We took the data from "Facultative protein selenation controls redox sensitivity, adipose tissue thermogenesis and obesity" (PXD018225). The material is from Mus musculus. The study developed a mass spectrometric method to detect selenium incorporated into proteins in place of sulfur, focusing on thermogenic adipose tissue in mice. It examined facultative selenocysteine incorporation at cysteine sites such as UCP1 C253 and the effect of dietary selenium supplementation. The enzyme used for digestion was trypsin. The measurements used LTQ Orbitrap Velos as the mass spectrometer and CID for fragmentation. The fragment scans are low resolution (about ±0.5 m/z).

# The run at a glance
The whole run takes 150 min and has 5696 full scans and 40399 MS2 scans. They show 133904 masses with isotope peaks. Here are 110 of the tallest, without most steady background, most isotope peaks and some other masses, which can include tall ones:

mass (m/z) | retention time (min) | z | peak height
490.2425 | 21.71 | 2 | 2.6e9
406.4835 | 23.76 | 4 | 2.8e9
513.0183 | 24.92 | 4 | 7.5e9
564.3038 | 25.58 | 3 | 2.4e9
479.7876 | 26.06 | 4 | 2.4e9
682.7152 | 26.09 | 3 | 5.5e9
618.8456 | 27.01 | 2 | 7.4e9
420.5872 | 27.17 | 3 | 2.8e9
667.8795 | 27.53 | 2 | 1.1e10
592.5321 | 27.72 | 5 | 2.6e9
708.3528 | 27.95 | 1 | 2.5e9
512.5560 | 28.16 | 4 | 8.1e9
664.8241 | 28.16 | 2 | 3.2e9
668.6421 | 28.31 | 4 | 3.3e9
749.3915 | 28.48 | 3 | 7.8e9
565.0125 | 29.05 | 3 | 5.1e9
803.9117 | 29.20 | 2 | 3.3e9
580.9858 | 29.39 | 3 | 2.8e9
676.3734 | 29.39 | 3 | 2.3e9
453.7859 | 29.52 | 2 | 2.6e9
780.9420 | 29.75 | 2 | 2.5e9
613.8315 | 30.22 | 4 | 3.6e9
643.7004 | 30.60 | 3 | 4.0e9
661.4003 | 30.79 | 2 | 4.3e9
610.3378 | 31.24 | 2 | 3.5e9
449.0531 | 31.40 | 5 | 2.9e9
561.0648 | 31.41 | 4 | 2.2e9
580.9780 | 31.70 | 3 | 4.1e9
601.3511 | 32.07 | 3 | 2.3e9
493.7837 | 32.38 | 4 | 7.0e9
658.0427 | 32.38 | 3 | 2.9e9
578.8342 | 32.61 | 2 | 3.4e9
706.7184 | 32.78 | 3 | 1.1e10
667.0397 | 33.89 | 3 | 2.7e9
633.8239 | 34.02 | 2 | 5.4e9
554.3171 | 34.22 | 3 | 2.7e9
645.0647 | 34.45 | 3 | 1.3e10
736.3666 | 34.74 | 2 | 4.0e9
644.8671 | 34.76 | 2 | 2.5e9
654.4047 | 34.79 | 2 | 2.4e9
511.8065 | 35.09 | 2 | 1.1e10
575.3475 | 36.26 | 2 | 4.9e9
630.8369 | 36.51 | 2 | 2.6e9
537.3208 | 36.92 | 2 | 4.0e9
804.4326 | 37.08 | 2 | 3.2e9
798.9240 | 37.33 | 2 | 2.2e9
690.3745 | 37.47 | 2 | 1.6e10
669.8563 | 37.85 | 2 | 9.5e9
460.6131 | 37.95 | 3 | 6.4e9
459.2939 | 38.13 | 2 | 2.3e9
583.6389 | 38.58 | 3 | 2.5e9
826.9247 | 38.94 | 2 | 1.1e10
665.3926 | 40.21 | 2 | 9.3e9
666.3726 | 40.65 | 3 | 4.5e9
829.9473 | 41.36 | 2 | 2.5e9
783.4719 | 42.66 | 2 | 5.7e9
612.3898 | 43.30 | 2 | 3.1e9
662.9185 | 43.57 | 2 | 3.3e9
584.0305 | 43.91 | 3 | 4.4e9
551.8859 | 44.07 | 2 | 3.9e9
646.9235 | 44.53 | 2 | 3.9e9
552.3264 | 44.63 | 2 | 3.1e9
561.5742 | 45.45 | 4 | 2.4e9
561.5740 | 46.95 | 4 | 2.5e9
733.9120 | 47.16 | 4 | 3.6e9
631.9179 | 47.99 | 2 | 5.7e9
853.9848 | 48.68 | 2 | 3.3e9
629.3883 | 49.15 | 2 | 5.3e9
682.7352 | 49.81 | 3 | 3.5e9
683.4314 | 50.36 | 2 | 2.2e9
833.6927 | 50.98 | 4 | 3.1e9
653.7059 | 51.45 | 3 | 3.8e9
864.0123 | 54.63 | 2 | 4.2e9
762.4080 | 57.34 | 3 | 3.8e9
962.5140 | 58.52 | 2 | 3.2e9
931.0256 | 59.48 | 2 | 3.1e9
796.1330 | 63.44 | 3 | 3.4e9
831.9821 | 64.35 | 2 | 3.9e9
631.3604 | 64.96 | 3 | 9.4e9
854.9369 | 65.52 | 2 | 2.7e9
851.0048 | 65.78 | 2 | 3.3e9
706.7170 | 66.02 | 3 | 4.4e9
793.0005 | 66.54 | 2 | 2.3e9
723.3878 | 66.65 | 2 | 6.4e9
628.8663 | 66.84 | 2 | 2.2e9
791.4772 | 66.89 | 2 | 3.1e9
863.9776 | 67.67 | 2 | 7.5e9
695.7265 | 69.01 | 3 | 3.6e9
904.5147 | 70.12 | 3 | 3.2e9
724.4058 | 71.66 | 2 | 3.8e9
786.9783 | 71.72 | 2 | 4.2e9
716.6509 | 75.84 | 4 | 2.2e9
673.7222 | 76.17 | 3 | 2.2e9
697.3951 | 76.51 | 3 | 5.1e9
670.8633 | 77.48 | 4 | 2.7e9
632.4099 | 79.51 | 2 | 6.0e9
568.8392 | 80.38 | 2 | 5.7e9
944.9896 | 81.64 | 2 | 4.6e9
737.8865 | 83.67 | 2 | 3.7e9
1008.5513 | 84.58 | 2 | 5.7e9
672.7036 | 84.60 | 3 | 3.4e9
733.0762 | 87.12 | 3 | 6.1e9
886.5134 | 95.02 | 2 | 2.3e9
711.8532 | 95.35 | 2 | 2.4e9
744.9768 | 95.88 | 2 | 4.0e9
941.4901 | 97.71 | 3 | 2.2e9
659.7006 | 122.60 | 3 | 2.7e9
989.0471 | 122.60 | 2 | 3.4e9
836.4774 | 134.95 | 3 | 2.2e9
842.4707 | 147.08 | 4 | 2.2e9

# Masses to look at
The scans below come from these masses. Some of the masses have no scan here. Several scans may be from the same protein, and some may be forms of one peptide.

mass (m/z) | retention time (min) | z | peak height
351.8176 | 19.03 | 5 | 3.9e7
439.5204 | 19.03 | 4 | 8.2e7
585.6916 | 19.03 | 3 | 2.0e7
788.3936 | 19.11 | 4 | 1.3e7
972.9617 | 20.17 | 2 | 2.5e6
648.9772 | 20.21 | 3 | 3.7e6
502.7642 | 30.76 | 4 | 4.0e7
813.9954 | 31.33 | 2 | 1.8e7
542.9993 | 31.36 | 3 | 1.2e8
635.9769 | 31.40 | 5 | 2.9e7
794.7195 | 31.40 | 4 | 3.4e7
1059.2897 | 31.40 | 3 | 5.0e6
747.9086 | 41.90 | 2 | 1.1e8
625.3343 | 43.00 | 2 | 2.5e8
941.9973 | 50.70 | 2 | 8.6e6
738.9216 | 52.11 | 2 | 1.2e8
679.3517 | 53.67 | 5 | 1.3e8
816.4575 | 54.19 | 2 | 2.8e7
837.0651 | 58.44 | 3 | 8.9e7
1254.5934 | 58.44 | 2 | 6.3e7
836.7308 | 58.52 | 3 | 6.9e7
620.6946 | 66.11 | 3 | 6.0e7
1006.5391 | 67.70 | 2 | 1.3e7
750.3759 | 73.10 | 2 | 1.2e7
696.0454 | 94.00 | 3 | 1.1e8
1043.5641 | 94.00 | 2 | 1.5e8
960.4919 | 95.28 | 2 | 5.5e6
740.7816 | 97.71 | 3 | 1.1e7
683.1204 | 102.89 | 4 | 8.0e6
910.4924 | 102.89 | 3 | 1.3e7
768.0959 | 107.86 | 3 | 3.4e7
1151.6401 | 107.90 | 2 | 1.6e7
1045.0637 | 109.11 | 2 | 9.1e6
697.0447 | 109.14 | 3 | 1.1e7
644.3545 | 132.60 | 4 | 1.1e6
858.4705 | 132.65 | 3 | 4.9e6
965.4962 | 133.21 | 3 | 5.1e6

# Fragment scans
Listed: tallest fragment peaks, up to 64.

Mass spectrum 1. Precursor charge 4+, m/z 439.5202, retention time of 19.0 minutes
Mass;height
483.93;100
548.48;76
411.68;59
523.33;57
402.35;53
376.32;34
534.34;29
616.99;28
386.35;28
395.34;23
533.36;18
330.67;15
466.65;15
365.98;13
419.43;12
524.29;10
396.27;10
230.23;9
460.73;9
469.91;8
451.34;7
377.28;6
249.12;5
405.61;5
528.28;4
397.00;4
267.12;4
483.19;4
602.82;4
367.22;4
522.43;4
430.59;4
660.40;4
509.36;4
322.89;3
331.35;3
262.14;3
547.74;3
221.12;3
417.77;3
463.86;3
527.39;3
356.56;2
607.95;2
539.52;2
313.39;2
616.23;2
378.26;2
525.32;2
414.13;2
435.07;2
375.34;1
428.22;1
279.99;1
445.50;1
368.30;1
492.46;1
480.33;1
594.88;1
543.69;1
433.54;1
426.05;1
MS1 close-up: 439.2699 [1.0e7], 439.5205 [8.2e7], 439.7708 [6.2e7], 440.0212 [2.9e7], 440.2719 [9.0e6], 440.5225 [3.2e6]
Peak assignments: {"b4 2+": 483.93, "b5 2+": 548.48, "b6 3+": 411.68, "y2": 523.33, "y1": 376.32, "b6 2+": 616.99, "y4-H2O 2+": 386.35, "y4 2+": 395.34, "y3 2+": 330.67, "b5 3+": 365.98, "b3 2+": 419.43, "y2 isotope": 524.29, "b7 3+": 460.73, "y1 isotope": 377.28, "y3": 660.40}
Peptide call: [TMT6plex]-HLK[TMT6plex]EEHFK[TMT6plex]
Reliability: 99%
Protein: 3-oxoacyl-[acyl-carrier-protein] reductase (Cbr4, Q91VT4)

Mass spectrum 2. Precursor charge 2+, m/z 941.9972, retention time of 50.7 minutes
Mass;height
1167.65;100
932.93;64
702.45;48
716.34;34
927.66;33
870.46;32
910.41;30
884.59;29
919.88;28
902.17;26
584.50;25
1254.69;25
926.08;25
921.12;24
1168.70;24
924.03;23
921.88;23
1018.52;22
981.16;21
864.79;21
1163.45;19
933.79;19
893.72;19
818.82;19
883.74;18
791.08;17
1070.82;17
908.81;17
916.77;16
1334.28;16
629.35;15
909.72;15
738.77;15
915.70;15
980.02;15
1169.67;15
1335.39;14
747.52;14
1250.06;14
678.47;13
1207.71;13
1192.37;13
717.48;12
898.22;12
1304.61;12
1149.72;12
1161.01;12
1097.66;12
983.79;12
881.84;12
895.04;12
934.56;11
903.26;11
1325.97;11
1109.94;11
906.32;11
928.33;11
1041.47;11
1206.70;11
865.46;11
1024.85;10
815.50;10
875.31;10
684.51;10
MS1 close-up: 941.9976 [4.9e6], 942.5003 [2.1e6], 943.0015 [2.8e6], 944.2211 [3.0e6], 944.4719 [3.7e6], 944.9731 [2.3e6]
Peak assignments: {"y9": 1167.65, "precursor-H2O 2+": 932.93, "y4": 702.45, "b7": 716.34, "b9": 910.41, "y9 2+": 584.50, "y10": 1254.69, "y9 isotope": 1168.70, "y14 2+": 791.08, "b6": 629.35, "y13 2+": 747.52, "b7 isotope": 717.48, "y5": 815.50}
Peptide call: [Acetyl]-MESPAASPPASLPQTK[TMT6plex]
Reliability: 99%
Protein: Dual specificity mitogen-activated protein kinase kinase 3 (Map2k3, O09110)

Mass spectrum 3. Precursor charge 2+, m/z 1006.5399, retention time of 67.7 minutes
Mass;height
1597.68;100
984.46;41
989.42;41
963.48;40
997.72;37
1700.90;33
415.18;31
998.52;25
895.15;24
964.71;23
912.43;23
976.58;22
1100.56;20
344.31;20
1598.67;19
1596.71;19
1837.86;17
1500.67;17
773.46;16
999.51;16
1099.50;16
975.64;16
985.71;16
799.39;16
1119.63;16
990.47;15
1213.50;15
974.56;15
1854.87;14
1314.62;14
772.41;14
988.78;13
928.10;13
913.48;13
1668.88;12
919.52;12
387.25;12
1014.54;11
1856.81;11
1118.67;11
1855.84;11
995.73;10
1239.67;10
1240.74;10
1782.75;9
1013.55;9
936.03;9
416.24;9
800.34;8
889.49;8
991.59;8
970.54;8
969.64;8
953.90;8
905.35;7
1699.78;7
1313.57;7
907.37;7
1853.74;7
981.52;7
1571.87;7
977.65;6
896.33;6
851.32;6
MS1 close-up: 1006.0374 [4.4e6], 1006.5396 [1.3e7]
Peak assignments: {"b2": 415.18, "b6": 912.43, "b1": 344.31, "y13": 1596.71, "y9": 1099.50, "b5": 799.39, "y6": 772.41, "b6 isotope": 913.48, "a2": 387.25, "b9": 1239.67, "b7": 1013.55, "b2 isotope": 416.24, "b5 isotope": 800.34, "b13": 1699.78, "y11": 1313.57, "y8-NH3": 981.52}
Peptide call: [TMT6plex]-NAPWTLTPEFLAEHR selected as M+1
Reliability: 85%
Competing matches: [TMT6plex]-N[Deamidated]APWTLTPEFLAEHR (confidence 10%)
Protein: Choline-phosphate cytidylyltransferase A (Pcyt1a, P49586)

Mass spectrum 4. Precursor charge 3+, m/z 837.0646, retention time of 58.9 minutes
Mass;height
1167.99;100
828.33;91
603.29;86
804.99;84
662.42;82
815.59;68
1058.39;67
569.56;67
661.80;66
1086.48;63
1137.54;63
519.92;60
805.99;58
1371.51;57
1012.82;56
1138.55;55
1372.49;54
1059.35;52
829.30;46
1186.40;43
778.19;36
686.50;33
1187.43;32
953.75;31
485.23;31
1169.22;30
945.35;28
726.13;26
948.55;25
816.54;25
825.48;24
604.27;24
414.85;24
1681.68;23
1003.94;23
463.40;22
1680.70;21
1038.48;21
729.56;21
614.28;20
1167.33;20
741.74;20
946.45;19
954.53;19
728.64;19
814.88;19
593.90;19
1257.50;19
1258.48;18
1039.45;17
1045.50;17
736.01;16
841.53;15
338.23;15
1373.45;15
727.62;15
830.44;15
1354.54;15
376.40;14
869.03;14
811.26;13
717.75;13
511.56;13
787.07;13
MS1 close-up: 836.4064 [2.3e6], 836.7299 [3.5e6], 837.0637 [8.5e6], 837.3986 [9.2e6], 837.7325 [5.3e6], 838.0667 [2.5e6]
Peak assignments: {"b18 2+": 1167.99, "b6": 828.33, "b4": 603.29, "y7": 1058.39, "b9 2+": 569.56, "b11 2+": 661.80, "b17 2+": 1086.48, "b9": 1137.54, "b8 2+": 519.92, "y10": 1371.51, "b16 2+": 1012.82, "b9 isotope": 1138.55, "y10 isotope": 1372.49, "y7 isotope": 1059.35, "b6 isotope": 829.30, "y8": 1186.40, "y10 2+": 686.50, "y8 isotope": 1187.43, "y15 2+": 953.75, "y3": 485.23, "b12 2+": 726.13, "b4 isotope": 604.27, "b6 2+": 414.85, "y13 isotope": 1681.68, "b16-H2O 2+ or b16-NH3 2+": 1003.94, "b7 2+": 463.40, "y13": 1680.70, "b8": 1038.48, "y4": 614.28, "y8 2+": 593.90, "y9": 1257.50, "y9 isotope": 1258.48, "b8 isotope": 1039.45, "y11 2+": 736.01, "y2": 338.23, "y10-NH3": 1354.54, "b6-NH3": 811.26}
Peptide call: [TMT6plex]-DSGNPQPLVNAQC[Nethylmaleimide]TDEFYR selected as M+1
Reliability: 75%
Competing matches: [TMT6plex]-DSGNPQPLVN[Deamidated]AQC[Nethylmaleimide]TDEFYR (confidence 15%)
Protein: Transient receptor potential cation channel subfamily V member 2 (Trpv2, Q9WTR1)

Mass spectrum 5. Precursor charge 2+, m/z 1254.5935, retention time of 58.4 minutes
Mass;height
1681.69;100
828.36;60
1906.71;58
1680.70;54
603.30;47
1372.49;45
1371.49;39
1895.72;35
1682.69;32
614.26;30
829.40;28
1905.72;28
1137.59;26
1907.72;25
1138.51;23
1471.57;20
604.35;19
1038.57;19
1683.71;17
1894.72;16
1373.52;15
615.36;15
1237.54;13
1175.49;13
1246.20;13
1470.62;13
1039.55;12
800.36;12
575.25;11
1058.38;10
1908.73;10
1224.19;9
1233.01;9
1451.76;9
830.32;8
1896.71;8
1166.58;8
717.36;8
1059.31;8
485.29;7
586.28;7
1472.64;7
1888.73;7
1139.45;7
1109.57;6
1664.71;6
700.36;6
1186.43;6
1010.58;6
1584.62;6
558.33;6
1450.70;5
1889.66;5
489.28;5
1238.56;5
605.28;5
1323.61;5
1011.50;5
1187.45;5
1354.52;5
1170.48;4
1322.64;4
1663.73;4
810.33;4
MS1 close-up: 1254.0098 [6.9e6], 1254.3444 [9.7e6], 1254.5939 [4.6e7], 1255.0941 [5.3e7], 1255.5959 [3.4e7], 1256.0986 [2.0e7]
Peak assignments: {"b6": 828.36, "y13": 1680.70, "b4": 603.30, "y10": 1371.49, "y4": 614.26, "b6 isotope": 829.40, "y15": 1905.72, "b9": 1137.59, "b9 isotope": 1138.51, "b4 isotope": 604.35, "b8": 1038.57, "b15": 1894.72, "y4 isotope": 615.36, "y11": 1470.62, "b8 isotope": 1039.55, "a6": 800.36, "a4": 575.25, "y7": 1058.38, "y6": 830.32, "y7 isotope": 1059.31, "y3": 485.29, "b4-NH3": 586.28, "y15-NH3": 1888.73, "a9": 1109.57, "b5": 700.36, "y8": 1186.43, "b12": 1450.70, "y15-NH3 isotope": 1889.66, "b3": 489.28, "y8 isotope": 1187.45, "y10-NH3": 1354.52, "b11": 1322.64, "y13-NH3": 1663.73, "b6-H2O": 810.33}
Peptide call: [TMT6plex]-DSGNPQPLVNAQC[Nethylmaleimide]TDEFYR
Reliability: 99%
Protein: Transient receptor potential cation channel subfamily V member 2 (Trpv2, Q9WTR1)

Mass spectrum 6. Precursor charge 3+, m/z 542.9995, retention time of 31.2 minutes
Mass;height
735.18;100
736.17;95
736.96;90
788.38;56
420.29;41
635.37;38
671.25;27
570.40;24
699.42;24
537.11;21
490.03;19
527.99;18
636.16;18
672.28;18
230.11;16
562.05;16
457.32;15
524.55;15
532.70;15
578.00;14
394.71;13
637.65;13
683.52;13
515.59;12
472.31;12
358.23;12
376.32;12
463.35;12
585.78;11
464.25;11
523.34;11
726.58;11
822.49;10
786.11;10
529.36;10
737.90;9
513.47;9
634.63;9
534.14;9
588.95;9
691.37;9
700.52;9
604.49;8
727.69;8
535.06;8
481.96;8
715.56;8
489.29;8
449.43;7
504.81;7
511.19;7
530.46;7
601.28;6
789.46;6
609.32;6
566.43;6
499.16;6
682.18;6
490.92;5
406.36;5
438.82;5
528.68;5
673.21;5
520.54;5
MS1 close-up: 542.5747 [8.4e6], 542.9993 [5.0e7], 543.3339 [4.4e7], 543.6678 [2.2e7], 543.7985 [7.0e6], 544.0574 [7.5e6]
Peak assignments: {"y4": 788.38, "b5 2+": 420.29, "y8 2+": 635.37, "b3": 570.40, "precursor-H2O 3+": 537.11, "b2": 457.32, "y4 2+": 394.71, "b4": 683.52, "b1": 358.23, "y1": 376.32, "y2": 463.35, "y7 2+": 585.78, "y6 2+": 529.36, "y3": 691.37, "y4 isotope": 789.46}
Peptide call: [TMT6plex]-QVLIRPC[Nethylmaleimide]SK[TMT6plex]
Reliability: 99%
Protein: Small ribosomal subunit protein uS8 (Rps15a, P62245)

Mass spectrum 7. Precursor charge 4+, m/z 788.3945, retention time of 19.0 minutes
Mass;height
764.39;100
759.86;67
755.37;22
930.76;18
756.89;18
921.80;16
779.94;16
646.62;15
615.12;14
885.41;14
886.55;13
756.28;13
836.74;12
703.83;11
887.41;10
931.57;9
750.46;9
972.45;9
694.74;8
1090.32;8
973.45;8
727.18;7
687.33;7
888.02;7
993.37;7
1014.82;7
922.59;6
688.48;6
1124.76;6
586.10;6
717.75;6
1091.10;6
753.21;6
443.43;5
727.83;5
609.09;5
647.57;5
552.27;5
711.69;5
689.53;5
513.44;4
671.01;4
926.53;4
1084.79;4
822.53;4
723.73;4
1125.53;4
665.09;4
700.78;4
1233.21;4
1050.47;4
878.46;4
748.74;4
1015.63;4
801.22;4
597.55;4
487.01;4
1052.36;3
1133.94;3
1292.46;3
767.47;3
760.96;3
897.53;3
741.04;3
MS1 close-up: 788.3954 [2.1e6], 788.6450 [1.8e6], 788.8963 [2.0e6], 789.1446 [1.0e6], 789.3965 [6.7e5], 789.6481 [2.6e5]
Peak assignments: {"precursor-H3PO4 4+": 764.39, "b3": 755.37, "b14 2+": 930.76, "y12 2+": 646.62, "y8": 885.41, "b3 isotope": 756.28, "b12 2+": 836.74, "b10 2+": 750.46, "y6": 687.33, "y9": 1052.36, "b5": 897.53}
Peptide call: [TMT6plex]-AK[TMT6plex]PAAQSEEETATSPAAS[Phospho]PTPQSAER
Reliability: 55%
Competing matches: [TMT6plex]-AK[TMT6plex]PAAQSEEETATS[Phospho]PAASPTPQSAER (confidence 35%)
Protein: Eukaryotic translation initiation factor 3 subunit B (Eif3b, Q8JZQ9)

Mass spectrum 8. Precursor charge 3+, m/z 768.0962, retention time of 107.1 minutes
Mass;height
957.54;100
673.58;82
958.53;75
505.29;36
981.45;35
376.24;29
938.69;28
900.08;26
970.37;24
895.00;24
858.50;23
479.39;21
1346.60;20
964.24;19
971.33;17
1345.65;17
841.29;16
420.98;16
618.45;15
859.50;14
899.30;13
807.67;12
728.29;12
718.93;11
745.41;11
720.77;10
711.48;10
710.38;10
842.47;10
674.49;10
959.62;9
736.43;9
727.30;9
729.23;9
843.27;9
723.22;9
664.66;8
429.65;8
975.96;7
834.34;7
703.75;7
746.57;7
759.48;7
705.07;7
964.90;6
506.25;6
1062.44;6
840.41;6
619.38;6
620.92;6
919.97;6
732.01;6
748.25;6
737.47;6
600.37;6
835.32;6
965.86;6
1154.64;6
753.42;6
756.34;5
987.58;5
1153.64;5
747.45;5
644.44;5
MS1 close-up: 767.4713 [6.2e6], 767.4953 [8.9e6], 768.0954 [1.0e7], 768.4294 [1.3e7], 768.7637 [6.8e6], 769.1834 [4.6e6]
Peak assignments: {"b7": 957.54, "y9 2+": 673.58, "b7 isotope": 958.53, "y2": 505.29, "y1": 376.24, "b6": 858.50, "b7 2+": 479.39, "b15 2+": 964.24, "y9": 1345.65, "y3": 618.45, "b6 isotope": 859.50, "b5": 745.41, "b5-H2O": 727.30, "y10 2+": 723.22, "y2 isotope": 506.25, "y6": 1062.44, "b6-H2O": 840.41, "y3 isotope": 619.38, "b10 2+": 620.92, "y3-H2O": 600.37, "b9": 1153.64, "b4": 644.44}
Peptide call: [TMT6plex]-LSDVTLVPVSC[Nethylmaleimide]SELEK[TMT6plex]
Reliability: 99%
Protein: Putative hydrolase DDAH2 (Ddah2, Q99LD8)

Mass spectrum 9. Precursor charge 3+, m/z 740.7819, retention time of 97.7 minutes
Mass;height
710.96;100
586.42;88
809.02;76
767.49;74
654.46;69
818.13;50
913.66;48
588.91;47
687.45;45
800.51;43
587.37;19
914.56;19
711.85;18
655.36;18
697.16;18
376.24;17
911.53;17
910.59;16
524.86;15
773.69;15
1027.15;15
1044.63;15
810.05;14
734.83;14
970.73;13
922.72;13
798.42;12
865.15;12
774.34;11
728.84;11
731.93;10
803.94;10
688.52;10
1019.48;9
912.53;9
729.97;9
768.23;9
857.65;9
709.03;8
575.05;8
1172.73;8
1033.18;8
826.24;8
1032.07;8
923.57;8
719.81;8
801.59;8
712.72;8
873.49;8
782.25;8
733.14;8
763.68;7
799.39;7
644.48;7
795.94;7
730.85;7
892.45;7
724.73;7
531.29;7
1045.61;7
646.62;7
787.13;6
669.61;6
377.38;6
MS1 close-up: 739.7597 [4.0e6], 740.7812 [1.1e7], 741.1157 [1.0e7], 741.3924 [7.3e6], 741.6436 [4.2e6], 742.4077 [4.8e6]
Peak assignments: {"b10 2+": 710.96, "y3": 586.42, "b12-H2O 2+": 809.02, "b11 2+": 767.49, "b9 2+": 654.46, "b12 2+": 818.13, "y6": 913.66, "b8 2+": 588.91, "y4": 687.45, "y5": 800.51, "y3 isotope": 587.37, "y6 isotope": 914.56, "y1": 376.24, "b6": 911.53, "b7 2+": 524.86, "y7": 1044.63, "precursor-H2O 3+": 734.83, "b5": 798.42, "y4 isotope": 688.52, "b6 isotope": 912.53, "b13-H2O 2+": 857.65, "y8": 1172.73, "y5 isotope": 801.59, "b5 isotope": 799.39, "y7 isotope": 1045.61}
Peptide call: [TMT6plex]-TPLQELHQMILTPIK[TMT6plex]
Reliability: 99%
Protein: Protein Smaug homolog 1 (Samd4a, Q8CBY1)

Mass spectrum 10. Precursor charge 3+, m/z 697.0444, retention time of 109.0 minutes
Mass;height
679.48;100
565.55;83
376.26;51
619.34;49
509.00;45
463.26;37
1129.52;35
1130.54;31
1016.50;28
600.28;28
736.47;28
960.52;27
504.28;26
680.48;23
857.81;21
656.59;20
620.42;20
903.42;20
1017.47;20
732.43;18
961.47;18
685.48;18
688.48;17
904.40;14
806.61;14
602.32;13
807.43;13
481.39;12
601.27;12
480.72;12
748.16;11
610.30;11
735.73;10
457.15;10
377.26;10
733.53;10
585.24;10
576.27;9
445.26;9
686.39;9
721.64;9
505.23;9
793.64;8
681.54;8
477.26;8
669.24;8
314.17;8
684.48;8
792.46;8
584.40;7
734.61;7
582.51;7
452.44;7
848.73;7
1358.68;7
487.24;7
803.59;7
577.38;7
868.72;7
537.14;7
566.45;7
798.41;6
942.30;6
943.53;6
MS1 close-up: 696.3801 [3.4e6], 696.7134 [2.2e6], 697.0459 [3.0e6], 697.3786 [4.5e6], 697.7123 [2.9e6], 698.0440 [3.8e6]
Peak assignments: {"b9 2+": 679.48, "b8 2+": 565.55, "y1": 376.26, "y3": 619.34, "b7 2+": 509.00, "b8": 1129.52, "b8 isotope": 1130.54, "b7": 1016.50, "y5": 960.52, "y2": 504.28, "b12 2+": 857.81, "y3 isotope": 620.42, "b6": 903.42, "b7 isotope": 1017.47, "y4": 732.43, "y5 isotope": 961.47, "b6 isotope": 904.40, "y3-NH3": 602.32, "y5 2+": 480.72, "b10 2+": 735.73, "b2": 457.15, "y1 isotope": 377.26, "y4 isotope": 733.53, "y2 isotope": 505.23, "b11 2+": 793.64, "b6 2+": 452.44, "y2-NH3": 487.24, "y6 2+": 537.14}
Peptide call: [TMT6plex]-LNMEADLLC[Nethylmaleimide]LDQK[TMT6plex]
Reliability: 99%
Protein: Growth hormone receptor (Ghr, P16882)

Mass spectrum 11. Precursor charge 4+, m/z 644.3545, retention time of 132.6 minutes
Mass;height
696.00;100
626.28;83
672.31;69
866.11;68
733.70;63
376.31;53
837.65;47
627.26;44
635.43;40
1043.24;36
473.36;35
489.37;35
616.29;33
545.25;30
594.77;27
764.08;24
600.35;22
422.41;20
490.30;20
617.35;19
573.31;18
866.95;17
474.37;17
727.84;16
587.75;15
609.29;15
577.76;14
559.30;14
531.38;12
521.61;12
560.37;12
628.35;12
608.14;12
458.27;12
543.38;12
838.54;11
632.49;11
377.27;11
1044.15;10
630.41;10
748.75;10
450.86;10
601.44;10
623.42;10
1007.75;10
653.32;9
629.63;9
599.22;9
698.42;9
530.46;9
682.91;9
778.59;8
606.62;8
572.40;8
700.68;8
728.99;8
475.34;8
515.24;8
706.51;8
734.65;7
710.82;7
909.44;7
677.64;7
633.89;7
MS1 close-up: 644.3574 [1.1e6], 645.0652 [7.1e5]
Peak assignments: {"b13 2+": 866.11, "y1": 376.31, "b12 2+": 837.65, "b17 2+": 1043.24, "b2": 473.36, "y2": 489.37, "b11 2+": 764.08, "y6 2+": 422.41, "y3-NH3": 543.38, "y1 isotope": 377.27, "b16 2+": 1007.75, "b10 2+": 698.42, "y11 2+": 710.82, "b9 2+": 633.89}
Peptide call: [TMT6plex]-SREFIGSFLEMFGPEGALK[TMT6plex] selected as M+1
Reliability: 99%
Protein: Choline-phosphate cytidylyltransferase A (Pcyt1a, P49586)

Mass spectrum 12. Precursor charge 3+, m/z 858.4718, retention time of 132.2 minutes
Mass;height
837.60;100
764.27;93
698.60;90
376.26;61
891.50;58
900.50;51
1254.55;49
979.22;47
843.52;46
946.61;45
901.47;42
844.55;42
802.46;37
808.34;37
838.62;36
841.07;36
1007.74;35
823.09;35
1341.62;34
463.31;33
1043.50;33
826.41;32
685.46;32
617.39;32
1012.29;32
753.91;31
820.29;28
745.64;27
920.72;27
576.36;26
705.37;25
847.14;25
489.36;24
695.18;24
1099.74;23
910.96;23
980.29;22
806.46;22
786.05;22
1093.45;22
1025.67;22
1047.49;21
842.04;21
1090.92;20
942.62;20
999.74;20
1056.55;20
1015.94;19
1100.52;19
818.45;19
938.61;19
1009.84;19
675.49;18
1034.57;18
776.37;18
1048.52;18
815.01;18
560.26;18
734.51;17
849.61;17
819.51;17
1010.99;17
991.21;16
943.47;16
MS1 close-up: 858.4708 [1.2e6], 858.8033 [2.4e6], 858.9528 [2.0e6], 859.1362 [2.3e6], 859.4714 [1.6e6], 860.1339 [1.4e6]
Peak assignments: {"b12 2+": 837.60, "b11 2+": 764.27, "b10 2+": 698.60, "y1": 376.26, "y7": 900.50, "b15 2+": 979.22, "y6": 843.52, "b16 2+": 1007.74, "b17 2+": 1043.50, "y4": 617.39, "y2": 489.36, "b18 2+": 1099.74, "y8": 1047.49, "y3": 560.26}
Peptide call: [TMT6plex]-SREFIGSFLEMFGPEGALK[TMT6plex]
Reliability: 90%
Protein: Choline-phosphate cytidylyltransferase A (Pcyt1a, P49586)

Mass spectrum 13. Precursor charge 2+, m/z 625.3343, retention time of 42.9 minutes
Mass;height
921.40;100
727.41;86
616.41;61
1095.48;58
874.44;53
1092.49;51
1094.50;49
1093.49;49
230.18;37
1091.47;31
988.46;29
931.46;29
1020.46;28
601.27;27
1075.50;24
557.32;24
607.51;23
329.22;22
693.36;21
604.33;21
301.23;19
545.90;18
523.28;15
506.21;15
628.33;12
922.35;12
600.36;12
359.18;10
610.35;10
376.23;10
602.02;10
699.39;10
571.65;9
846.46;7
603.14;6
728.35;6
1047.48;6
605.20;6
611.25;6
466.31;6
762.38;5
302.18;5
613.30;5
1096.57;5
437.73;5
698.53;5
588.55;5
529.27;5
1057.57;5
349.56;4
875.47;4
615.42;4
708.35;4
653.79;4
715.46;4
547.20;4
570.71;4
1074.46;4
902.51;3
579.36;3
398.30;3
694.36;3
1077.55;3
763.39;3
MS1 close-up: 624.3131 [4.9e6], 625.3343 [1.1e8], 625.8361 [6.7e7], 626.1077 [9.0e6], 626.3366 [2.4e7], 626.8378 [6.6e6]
Peak assignments: {"y8": 921.40, "b4": 727.41, "precursor-H2O 2+": 616.41, "b5": 874.44, "b7": 988.46, "b6": 931.46, "b8": 1075.50, "b2": 557.32, "b1": 329.22, "y7": 693.36, "y6-H2O": 604.33, "a1": 301.23, "y5": 523.28, "y5-NH3": 506.21, "b3": 628.33, "y8 isotope": 922.35, "a3": 600.36, "y4-NH3": 359.18, "b3-H2O": 610.35, "y4": 376.23, "a4": 699.39, "a5": 846.46, "b4 isotope": 728.35, "a8": 1047.48, "a2": 529.27, "b8-H2O": 1057.57, "b5 isotope": 875.47, "y7 isotope": 694.36}
Peptide call: [TMT6plex]-VC[Nethylmaleimide]AVFGGSR
Reliability: 99%
Protein: 3-oxoacyl-[acyl-carrier-protein] reductase (Cbr4, Q91VT4)

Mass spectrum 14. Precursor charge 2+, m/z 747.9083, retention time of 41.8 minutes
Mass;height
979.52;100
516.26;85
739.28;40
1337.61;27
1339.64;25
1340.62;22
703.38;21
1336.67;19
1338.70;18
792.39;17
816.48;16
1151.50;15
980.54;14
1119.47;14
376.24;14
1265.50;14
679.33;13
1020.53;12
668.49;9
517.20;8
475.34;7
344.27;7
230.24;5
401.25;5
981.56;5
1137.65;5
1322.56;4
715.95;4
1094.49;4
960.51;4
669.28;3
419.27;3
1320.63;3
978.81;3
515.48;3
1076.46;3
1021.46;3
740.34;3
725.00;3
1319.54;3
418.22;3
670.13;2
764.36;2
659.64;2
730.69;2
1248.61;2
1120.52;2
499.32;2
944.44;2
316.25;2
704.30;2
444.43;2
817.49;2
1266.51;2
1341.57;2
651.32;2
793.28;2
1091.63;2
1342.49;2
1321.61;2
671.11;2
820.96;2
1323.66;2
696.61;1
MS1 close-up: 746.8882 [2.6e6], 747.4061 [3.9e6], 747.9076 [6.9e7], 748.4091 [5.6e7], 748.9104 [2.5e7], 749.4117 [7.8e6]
Peak assignments: {"y5": 979.52, "b3": 516.26, "precursor-H2O 2+": 739.28, "y3": 703.38, "b5": 792.39, "y4": 816.48, "y7": 1151.50, "y5 isotope": 980.54, "b7": 1119.47, "y1": 376.24, "b4": 679.33, "b6": 1020.53, "b3 isotope": 517.20, "y2": 475.34, "b1": 344.27, "b2": 401.25, "y6": 1094.49, "y6-H2O": 1076.46, "b6 isotope": 1021.46, "a5": 764.36, "b7 isotope": 1120.52, "b3-NH3": 499.32, "a1": 316.25, "y3 isotope": 704.30, "y4 isotope": 817.49, "b5 isotope": 793.28}
Peptide call: [TMT6plex]-NGDYLC[Nethylmaleimide]VK[TMT6plex]
Reliability: 99%
Protein: Eukaryotic translation initiation factor 3 subunit B (Eif3b, Q8JZQ9)

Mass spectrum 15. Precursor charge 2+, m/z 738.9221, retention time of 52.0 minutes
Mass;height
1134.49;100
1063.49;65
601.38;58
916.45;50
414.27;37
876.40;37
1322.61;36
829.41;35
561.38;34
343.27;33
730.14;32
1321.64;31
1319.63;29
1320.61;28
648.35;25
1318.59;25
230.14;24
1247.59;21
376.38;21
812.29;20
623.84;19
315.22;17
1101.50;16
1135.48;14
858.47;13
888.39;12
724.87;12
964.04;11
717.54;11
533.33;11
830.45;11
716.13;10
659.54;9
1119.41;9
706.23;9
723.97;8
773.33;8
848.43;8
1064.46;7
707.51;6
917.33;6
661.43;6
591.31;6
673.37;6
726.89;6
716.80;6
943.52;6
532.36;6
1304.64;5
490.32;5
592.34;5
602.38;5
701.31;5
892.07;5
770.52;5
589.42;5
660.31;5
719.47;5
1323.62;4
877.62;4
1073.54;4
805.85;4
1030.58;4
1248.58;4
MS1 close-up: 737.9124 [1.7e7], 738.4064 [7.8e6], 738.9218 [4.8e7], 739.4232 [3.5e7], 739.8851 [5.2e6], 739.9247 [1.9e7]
Peak assignments: {"y7": 1134.49, "y6": 1063.49, "y3": 601.38, "y5": 916.45, "b2": 414.27, "b5": 876.40, "y4": 829.41, "b3": 561.38, "b1": 343.27, "precursor-H2O 2+": 730.14, "b4": 648.35, "y1": 376.38, "a1": 315.22, "b7": 1101.50, "y7 isotope": 1135.48, "b5-H2O": 858.47, "a3": 533.33, "y4 isotope": 830.45, "a5": 848.43, "y6 isotope": 1064.46, "y5 isotope": 917.33, "y6 2+": 532.36, "y3 isotope": 602.38, "a7": 1073.54}
Peptide call: [TMT6plex]-IAFSC[Nethylmaleimide]PQK[TMT6plex]
Reliability: 99%
Protein: Glyoxalase domain-containing protein 4 (Glod4, Q9CPV4)

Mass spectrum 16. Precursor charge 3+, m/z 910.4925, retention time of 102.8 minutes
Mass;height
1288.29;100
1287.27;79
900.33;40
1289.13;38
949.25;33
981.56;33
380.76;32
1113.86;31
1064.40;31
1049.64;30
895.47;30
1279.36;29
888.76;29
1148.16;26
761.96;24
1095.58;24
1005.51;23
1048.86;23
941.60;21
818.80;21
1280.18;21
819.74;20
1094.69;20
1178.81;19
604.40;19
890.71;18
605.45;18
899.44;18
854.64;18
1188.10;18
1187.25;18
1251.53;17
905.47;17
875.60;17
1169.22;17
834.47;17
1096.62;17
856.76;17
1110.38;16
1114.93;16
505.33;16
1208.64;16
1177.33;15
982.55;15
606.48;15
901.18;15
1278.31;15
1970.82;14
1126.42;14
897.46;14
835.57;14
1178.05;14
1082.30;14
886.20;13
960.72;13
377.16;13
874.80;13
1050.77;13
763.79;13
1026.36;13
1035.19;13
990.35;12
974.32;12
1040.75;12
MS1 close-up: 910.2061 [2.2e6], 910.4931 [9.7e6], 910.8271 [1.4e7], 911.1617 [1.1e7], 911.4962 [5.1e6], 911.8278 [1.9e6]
Peak assignments: {"b6": 981.56, "y4 2+": 380.76, "y11 2+": 761.96, "y15 2+": 1005.51, "y16 2+": 1048.86, "y12 2+ or b12-H2O 2+": 818.80, "b7": 1094.69, "y3": 604.40, "y5": 875.60, "b5": 834.47, "b2": 505.33, "y18 2+": 1177.33, "b6 isotope": 982.55, "b18 2+": 1178.05, "b1": 377.16}
Peptide call: [TMT6plex]-FQESLFIINNFANSDRPMK[TMT6plex]
Reliability: 99%
Protein: Dedicator of cytokinesis protein 11 (Dock11, A2AF47)

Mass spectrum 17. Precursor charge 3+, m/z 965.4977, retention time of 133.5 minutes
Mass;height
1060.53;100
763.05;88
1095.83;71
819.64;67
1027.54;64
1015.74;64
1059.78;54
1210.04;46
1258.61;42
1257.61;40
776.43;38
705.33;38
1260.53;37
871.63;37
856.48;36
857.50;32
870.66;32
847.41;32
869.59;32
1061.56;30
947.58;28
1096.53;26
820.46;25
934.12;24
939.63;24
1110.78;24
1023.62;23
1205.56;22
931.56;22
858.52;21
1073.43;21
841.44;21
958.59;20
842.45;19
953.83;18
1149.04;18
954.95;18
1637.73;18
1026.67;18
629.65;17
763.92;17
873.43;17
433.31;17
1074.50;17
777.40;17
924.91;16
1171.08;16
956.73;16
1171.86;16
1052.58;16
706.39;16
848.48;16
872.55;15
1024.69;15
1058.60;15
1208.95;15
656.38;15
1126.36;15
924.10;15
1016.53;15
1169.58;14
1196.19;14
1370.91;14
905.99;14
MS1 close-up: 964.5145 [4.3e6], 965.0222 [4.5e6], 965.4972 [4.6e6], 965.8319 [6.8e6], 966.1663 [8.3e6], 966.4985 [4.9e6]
Peak assignments: {"b10 2+": 763.05, "b17 2+": 1095.83, "b11 2+": 819.64, "b15-H2O 2+": 1015.74, "b16 2+": 1059.78, "b18 2+": 1210.04, "y9": 1257.61, "y4": 776.43, "y3": 705.33, "b19 2+": 1260.53, "y5": 847.41, "y14 2+": 934.12, "b11": 1637.73, "y9 2+": 629.65, "y4 isotope": 777.40, "b13 2+ or y14-H2O 2+": 924.91, "y3 isotope": 706.39, "y5 isotope": 848.48, "y10": 1370.91}
Peptide call: [TMT6plex]-HQGTC[Nethylmaleimide]FYFGELPLSLAAC[Nethylmaleimide]TK[TMT6plex]
Reliability: 99%
Protein: Transient receptor potential cation channel subfamily V member 2 (Trpv2, Q9WTR1)

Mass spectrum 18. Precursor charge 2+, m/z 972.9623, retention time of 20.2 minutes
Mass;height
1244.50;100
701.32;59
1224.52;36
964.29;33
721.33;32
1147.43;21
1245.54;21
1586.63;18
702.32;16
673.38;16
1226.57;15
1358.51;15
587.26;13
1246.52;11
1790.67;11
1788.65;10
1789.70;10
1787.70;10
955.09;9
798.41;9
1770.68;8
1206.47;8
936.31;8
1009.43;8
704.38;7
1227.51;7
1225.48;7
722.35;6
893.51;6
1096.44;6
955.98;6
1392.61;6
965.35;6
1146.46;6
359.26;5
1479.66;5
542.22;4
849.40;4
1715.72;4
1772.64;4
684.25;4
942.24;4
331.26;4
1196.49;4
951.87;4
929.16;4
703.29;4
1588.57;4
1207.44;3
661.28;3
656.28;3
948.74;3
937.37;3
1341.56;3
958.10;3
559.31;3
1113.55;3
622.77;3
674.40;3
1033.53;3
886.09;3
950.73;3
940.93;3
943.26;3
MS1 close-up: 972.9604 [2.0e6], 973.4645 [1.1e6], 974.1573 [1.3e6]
Peak assignments: {"y11": 1244.50, "b3": 701.32, "b8": 1224.52, "precursor-H2O 2+": 964.29, "y6": 721.33, "y10": 1147.43, "y11 isotope": 1245.54, "y13": 1586.63, "b3 isotope": 702.32, "a3": 673.38, "y11-H2O": 1226.57, "y12": 1358.51, "b2": 587.26, "b4": 798.41, "b13": 1770.68, "b8-H2O": 1206.47, "y8": 936.31, "b6": 1009.43, "y6-NH3": 704.38, "b8 isotope": 1225.48, "y6 isotope": 722.35, "b7": 1096.44, "b10": 1392.61, "b1": 359.26, "b11": 1479.66, "y7": 849.40, "b3-NH3": 684.25, "a1": 331.26, "a8": 1196.49, "y8 isotope": 937.37, "y12-NH3": 1341.56, "a2": 559.31, "y11 2+": 622.77, "y9-NH3": 1033.53}
Peptide call: [TMT6plex]-EC[Nethylmaleimide]NPPNSQPASYQR
Reliability: 99%
Protein: Peptidyl-prolyl cis-trans isomerase G (Ppig, A2AR02)

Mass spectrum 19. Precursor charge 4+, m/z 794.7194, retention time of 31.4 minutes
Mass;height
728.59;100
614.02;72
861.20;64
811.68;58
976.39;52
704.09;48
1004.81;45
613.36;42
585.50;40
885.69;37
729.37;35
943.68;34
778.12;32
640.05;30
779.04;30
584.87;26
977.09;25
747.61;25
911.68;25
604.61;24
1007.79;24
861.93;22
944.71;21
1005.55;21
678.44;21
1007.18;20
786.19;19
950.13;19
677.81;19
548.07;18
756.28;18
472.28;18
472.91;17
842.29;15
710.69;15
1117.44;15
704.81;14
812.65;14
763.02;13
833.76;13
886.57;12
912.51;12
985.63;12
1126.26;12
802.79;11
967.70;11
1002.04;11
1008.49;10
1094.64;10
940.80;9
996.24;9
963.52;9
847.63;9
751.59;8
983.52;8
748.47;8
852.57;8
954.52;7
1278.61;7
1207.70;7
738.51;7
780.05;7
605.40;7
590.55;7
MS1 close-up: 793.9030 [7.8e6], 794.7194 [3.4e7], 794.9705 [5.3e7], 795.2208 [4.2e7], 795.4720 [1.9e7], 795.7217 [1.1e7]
Peak assignments: {"y10 2+": 728.59, "b15 2+": 861.20, "b14 2+": 811.68, "b17 2+": 976.39, "b12 2+": 704.09, "b18 2+": 1004.81, "y8 2+": 613.36, "y13 2+": 885.69, "y4": 943.68, "y11 2+": 778.12, "b11 2+": 640.05, "b13 2+": 747.61, "b16 2+": 911.68, "y4 isotope": 944.71, "b8-H2O": 1005.55, "b9 2+": 548.07, "y12 2+": 842.29, "b21 2+ or y18-NH3 2+": 1117.44, "b9": 1094.64, "b11": 1278.61, "b10": 1207.70, "b13-H2O 2+": 738.51}
Peptide call: [TMT6plex]-SPRPTSAPAIAQSQVTEGPGAPIK[TMT6plex]K[TMT6plex]
Reliability: 90%
Protein: Protein 4.1 (Epb41, P48193)

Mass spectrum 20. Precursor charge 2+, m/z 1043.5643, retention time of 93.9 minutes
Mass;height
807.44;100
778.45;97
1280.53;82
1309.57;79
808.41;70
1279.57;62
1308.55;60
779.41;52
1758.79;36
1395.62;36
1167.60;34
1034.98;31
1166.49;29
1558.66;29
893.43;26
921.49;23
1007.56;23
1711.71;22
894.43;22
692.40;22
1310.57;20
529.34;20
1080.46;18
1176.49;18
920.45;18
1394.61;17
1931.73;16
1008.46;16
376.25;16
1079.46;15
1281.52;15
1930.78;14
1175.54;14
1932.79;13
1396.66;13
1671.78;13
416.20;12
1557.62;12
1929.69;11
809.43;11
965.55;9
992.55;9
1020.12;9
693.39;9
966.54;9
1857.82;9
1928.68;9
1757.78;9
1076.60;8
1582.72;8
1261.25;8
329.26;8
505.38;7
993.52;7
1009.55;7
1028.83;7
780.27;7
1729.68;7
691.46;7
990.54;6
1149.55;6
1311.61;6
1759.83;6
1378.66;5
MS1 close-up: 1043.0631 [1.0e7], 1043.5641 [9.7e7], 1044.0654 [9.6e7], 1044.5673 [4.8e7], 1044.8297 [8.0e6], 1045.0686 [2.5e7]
Peak assignments: {"b5": 807.44, "y4": 778.45, "y9": 1279.57, "b10": 1308.55, "y4 isotope": 779.41, "b11": 1395.62, "precursor-H2O 2+": 1034.98, "y8": 1166.49, "y5": 893.43, "b7": 1007.56, "b4": 692.40, "b3": 529.34, "b6": 920.45, "y10": 1394.61, "b7 isotope": 1008.46, "y1": 376.25, "y7": 1079.46, "b9-H2O": 1175.54, "b11 isotope": 1396.66, "b2": 416.20, "y11": 1557.62, "y6": 992.55, "b4 isotope": 693.39, "y13": 1757.78, "b8-H2O": 1076.60, "b1": 329.26, "y2": 505.38, "y6 isotope": 993.52, "y3": 691.46, "b7-NH3": 990.54, "y8-NH3": 1149.55, "b11-NH3": 1378.66}
Peptide call: [TMT6plex]-VSLYDLSSVDSWEK[TMT6plex]
Reliability: 99%
Protein: Transient receptor potential cation channel subfamily V member 2 (Trpv2, Q9WTR1)

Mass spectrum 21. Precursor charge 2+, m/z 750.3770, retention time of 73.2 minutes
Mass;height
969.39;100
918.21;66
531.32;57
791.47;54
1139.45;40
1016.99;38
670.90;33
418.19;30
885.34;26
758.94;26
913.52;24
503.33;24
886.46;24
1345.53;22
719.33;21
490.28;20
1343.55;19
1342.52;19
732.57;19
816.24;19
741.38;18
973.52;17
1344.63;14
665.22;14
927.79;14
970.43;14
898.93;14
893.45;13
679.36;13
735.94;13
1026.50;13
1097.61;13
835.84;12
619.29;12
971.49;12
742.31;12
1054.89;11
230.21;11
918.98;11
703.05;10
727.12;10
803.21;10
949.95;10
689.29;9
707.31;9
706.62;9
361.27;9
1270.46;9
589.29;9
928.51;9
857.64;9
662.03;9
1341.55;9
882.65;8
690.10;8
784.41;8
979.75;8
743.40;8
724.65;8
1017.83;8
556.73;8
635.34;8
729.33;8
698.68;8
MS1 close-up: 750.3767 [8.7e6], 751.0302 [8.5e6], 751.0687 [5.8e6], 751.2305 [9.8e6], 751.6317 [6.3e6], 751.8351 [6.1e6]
Peak assignments: {"y7": 969.39, "b3 or y4": 531.32, "y9": 1139.45, "b2": 418.19, "a3": 503.33, "y7 isotope": 970.43, "b7": 1026.50, "b8": 1097.61, "b1": 361.27}
Peptide call: [TMT6plex]-MGIPIC[Nethylmaleimide]GAC[Nethylmaleimide]R
Reliability: 99%
Protein: LIM and senescent cell antigen-like-containing domain protein 2 (Lims2, Q91XD2)

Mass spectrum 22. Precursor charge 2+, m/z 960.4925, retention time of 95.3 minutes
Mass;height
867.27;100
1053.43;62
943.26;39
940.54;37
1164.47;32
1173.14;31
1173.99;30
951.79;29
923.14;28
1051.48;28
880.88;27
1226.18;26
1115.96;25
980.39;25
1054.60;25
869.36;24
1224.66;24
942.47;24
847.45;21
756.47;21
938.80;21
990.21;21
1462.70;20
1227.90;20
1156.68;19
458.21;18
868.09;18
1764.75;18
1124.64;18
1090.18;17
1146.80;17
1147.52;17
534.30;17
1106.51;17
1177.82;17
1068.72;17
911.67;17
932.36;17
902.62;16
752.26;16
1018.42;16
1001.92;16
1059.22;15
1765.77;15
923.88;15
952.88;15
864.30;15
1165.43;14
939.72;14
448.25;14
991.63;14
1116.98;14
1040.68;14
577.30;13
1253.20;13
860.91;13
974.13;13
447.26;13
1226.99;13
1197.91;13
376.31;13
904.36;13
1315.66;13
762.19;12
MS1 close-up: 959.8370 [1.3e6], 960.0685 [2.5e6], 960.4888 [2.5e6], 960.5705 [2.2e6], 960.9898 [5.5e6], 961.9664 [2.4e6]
Peak assignments: {"b4": 867.27, "y10": 1053.43, "y9": 940.54, "b7": 1164.47, "b6": 1051.48, "b5": 980.39, "y10 isotope": 1054.60, "y8": 869.36, "y13": 1462.70, "b1": 458.21, "b4 isotope": 868.09, "b3": 752.26, "b7 isotope": 1165.43, "a2": 577.30, "y12": 1315.66}
Peptide call: [TMT6plex]-C[Nethylmaleimide]FFDIAINNQPAGR
Reliability: 99%
Protein: Peptidyl-prolyl cis-trans isomerase G (Ppig, A2AR02)

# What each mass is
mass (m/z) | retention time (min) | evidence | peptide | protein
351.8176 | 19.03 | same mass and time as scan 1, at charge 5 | [TMT6plex]-HLK[TMT6plex]EEHFK[TMT6plex] | Cbr4
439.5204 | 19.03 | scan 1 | [TMT6plex]-HLK[TMT6plex]EEHFK[TMT6plex] | Cbr4
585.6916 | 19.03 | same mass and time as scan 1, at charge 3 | [TMT6plex]-HLK[TMT6plex]EEHFK[TMT6plex] | Cbr4
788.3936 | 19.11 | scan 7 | [TMT6plex]-AK[TMT6plex]PAAQSEEETATSPAAS[Phospho]PTPQSAER (site uncertain) | Eif3b
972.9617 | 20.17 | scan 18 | [TMT6plex]-EC[Nethylmaleimide]NPPNSQPASYQR | Ppig
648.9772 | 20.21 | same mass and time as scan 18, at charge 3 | [TMT6plex]-EC[Nethylmaleimide]NPPNSQPASYQR | Ppig
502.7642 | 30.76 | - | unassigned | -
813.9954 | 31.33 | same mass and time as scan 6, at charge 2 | [TMT6plex]-QVLIRPC[Nethylmaleimide]SK[TMT6plex] | Rps15a
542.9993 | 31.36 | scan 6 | [TMT6plex]-QVLIRPC[Nethylmaleimide]SK[TMT6plex] | Rps15a
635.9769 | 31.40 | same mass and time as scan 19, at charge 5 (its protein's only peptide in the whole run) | [TMT6plex]-SPRPTSAPAIAQSQVTEGPGAPIK[TMT6plex]K[TMT6plex] | Epb41 (rests on one peptide)
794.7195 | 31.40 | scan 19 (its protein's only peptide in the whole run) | [TMT6plex]-SPRPTSAPAIAQSQVTEGPGAPIK[TMT6plex]K[TMT6plex] | Epb41 (rests on one peptide)
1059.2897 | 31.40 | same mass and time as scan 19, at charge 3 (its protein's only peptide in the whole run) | [TMT6plex]-SPRPTSAPAIAQSQVTEGPGAPIK[TMT6plex]K[TMT6plex] | Epb41 (rests on one peptide)
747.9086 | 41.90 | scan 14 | [TMT6plex]-NGDYLC[Nethylmaleimide]VK[TMT6plex] | Eif3b
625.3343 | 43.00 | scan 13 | [TMT6plex]-VC[Nethylmaleimide]AVFGGSR | Cbr4
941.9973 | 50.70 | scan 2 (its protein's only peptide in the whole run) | [Acetyl]-MESPAASPPASLPQTK[TMT6plex] | Map2k3 (rests on one peptide)
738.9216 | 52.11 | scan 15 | [TMT6plex]-IAFSC[Nethylmaleimide]PQK[TMT6plex] | Glod4
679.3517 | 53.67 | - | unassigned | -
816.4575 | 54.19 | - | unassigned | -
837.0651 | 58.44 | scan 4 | [TMT6plex]-DSGNPQPLVNAQC[Nethylmaleimide]TDEFYR selected as M+1 (uncertain) | Trpv2
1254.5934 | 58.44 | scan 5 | [TMT6plex]-DSGNPQPLVNAQC[Nethylmaleimide]TDEFYR | Trpv2
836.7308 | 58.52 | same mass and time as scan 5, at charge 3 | [TMT6plex]-DSGNPQPLVNAQC[Nethylmaleimide]TDEFYR | Trpv2
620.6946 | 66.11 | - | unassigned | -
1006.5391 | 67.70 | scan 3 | [TMT6plex]-NAPWTLTPEFLAEHR selected as M+1 | Pcyt1a
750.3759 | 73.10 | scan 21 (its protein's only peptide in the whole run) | [TMT6plex]-MGIPIC[Nethylmaleimide]GAC[Nethylmaleimide]R | Lims2 (rests on one peptide)
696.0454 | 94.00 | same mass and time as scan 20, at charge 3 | [TMT6plex]-VSLYDLSSVDSWEK[TMT6plex] | Trpv2
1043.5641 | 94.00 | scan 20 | [TMT6plex]-VSLYDLSSVDSWEK[TMT6plex] | Trpv2
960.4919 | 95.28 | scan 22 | [TMT6plex]-C[Nethylmaleimide]FFDIAINNQPAGR | Ppig
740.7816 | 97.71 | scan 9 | [TMT6plex]-TPLQELHQMILTPIK[TMT6plex] | Samd4a
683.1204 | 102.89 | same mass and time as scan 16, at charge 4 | [TMT6plex]-FQESLFIINNFANSDRPMK[TMT6plex] | Dock11
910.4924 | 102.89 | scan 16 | [TMT6plex]-FQESLFIINNFANSDRPMK[TMT6plex] | Dock11
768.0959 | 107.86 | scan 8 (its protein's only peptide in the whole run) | [TMT6plex]-LSDVTLVPVSC[Nethylmaleimide]SELEK[TMT6plex] | Ddah2 (rests on one peptide)
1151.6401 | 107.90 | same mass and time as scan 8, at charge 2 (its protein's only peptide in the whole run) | [TMT6plex]-LSDVTLVPVSC[Nethylmaleimide]SELEK[TMT6plex] | Ddah2 (rests on one peptide)
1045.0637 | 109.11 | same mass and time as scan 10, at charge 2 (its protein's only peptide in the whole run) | [TMT6plex]-LNMEADLLC[Nethylmaleimide]LDQK[TMT6plex] | Ghr (rests on one peptide)
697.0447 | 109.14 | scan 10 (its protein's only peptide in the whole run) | [TMT6plex]-LNMEADLLC[Nethylmaleimide]LDQK[TMT6plex] | Ghr (rests on one peptide)
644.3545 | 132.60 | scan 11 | [TMT6plex]-SREFIGSFLEMFGPEGALK[TMT6plex] selected as M+1 | Pcyt1a
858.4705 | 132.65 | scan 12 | [TMT6plex]-SREFIGSFLEMFGPEGALK[TMT6plex] | Pcyt1a
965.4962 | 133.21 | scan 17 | [TMT6plex]-HQGTC[Nethylmaleimide]FYFGELPLSLAAC[Nethylmaleimide]TK[TMT6plex] | Trpv2

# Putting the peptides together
- Scans 1 and 13: 2 peptides of 3-oxoacyl-[acyl-carrier-protein] reductase (Cbr4, Q91VT4). These scans cover residues 4-12 and 187-194 of its 236 residues.
- Scans 3, 11 and 12: 2 peptides of Choline-phosphate cytidylyltransferase A (Pcyt1a, P49586). These scans cover residues 148-162 and 282-300 of its 367 residues.
- Scans 4, 5, 17 and 20: 3 peptides of Transient receptor potential cation channel subfamily V member 2 (Trpv2, Q9WTR1). These scans cover residues 140-158, 197-216 and 335-348 of its 756 residues.
- Scans 7 and 14: 2 peptides of Eukaryotic translation initiation factor 3 subunit B (Eif3b, Q8JZQ9). These scans cover residues 62-87 and 511-518 of its 803 residues.
- Scans 18 and 22: 2 peptides of Peptidyl-prolyl cis-trans isomerase G (Ppig, A2AR02). These scans cover residues 10-23 and 307-320 of its 752 residues.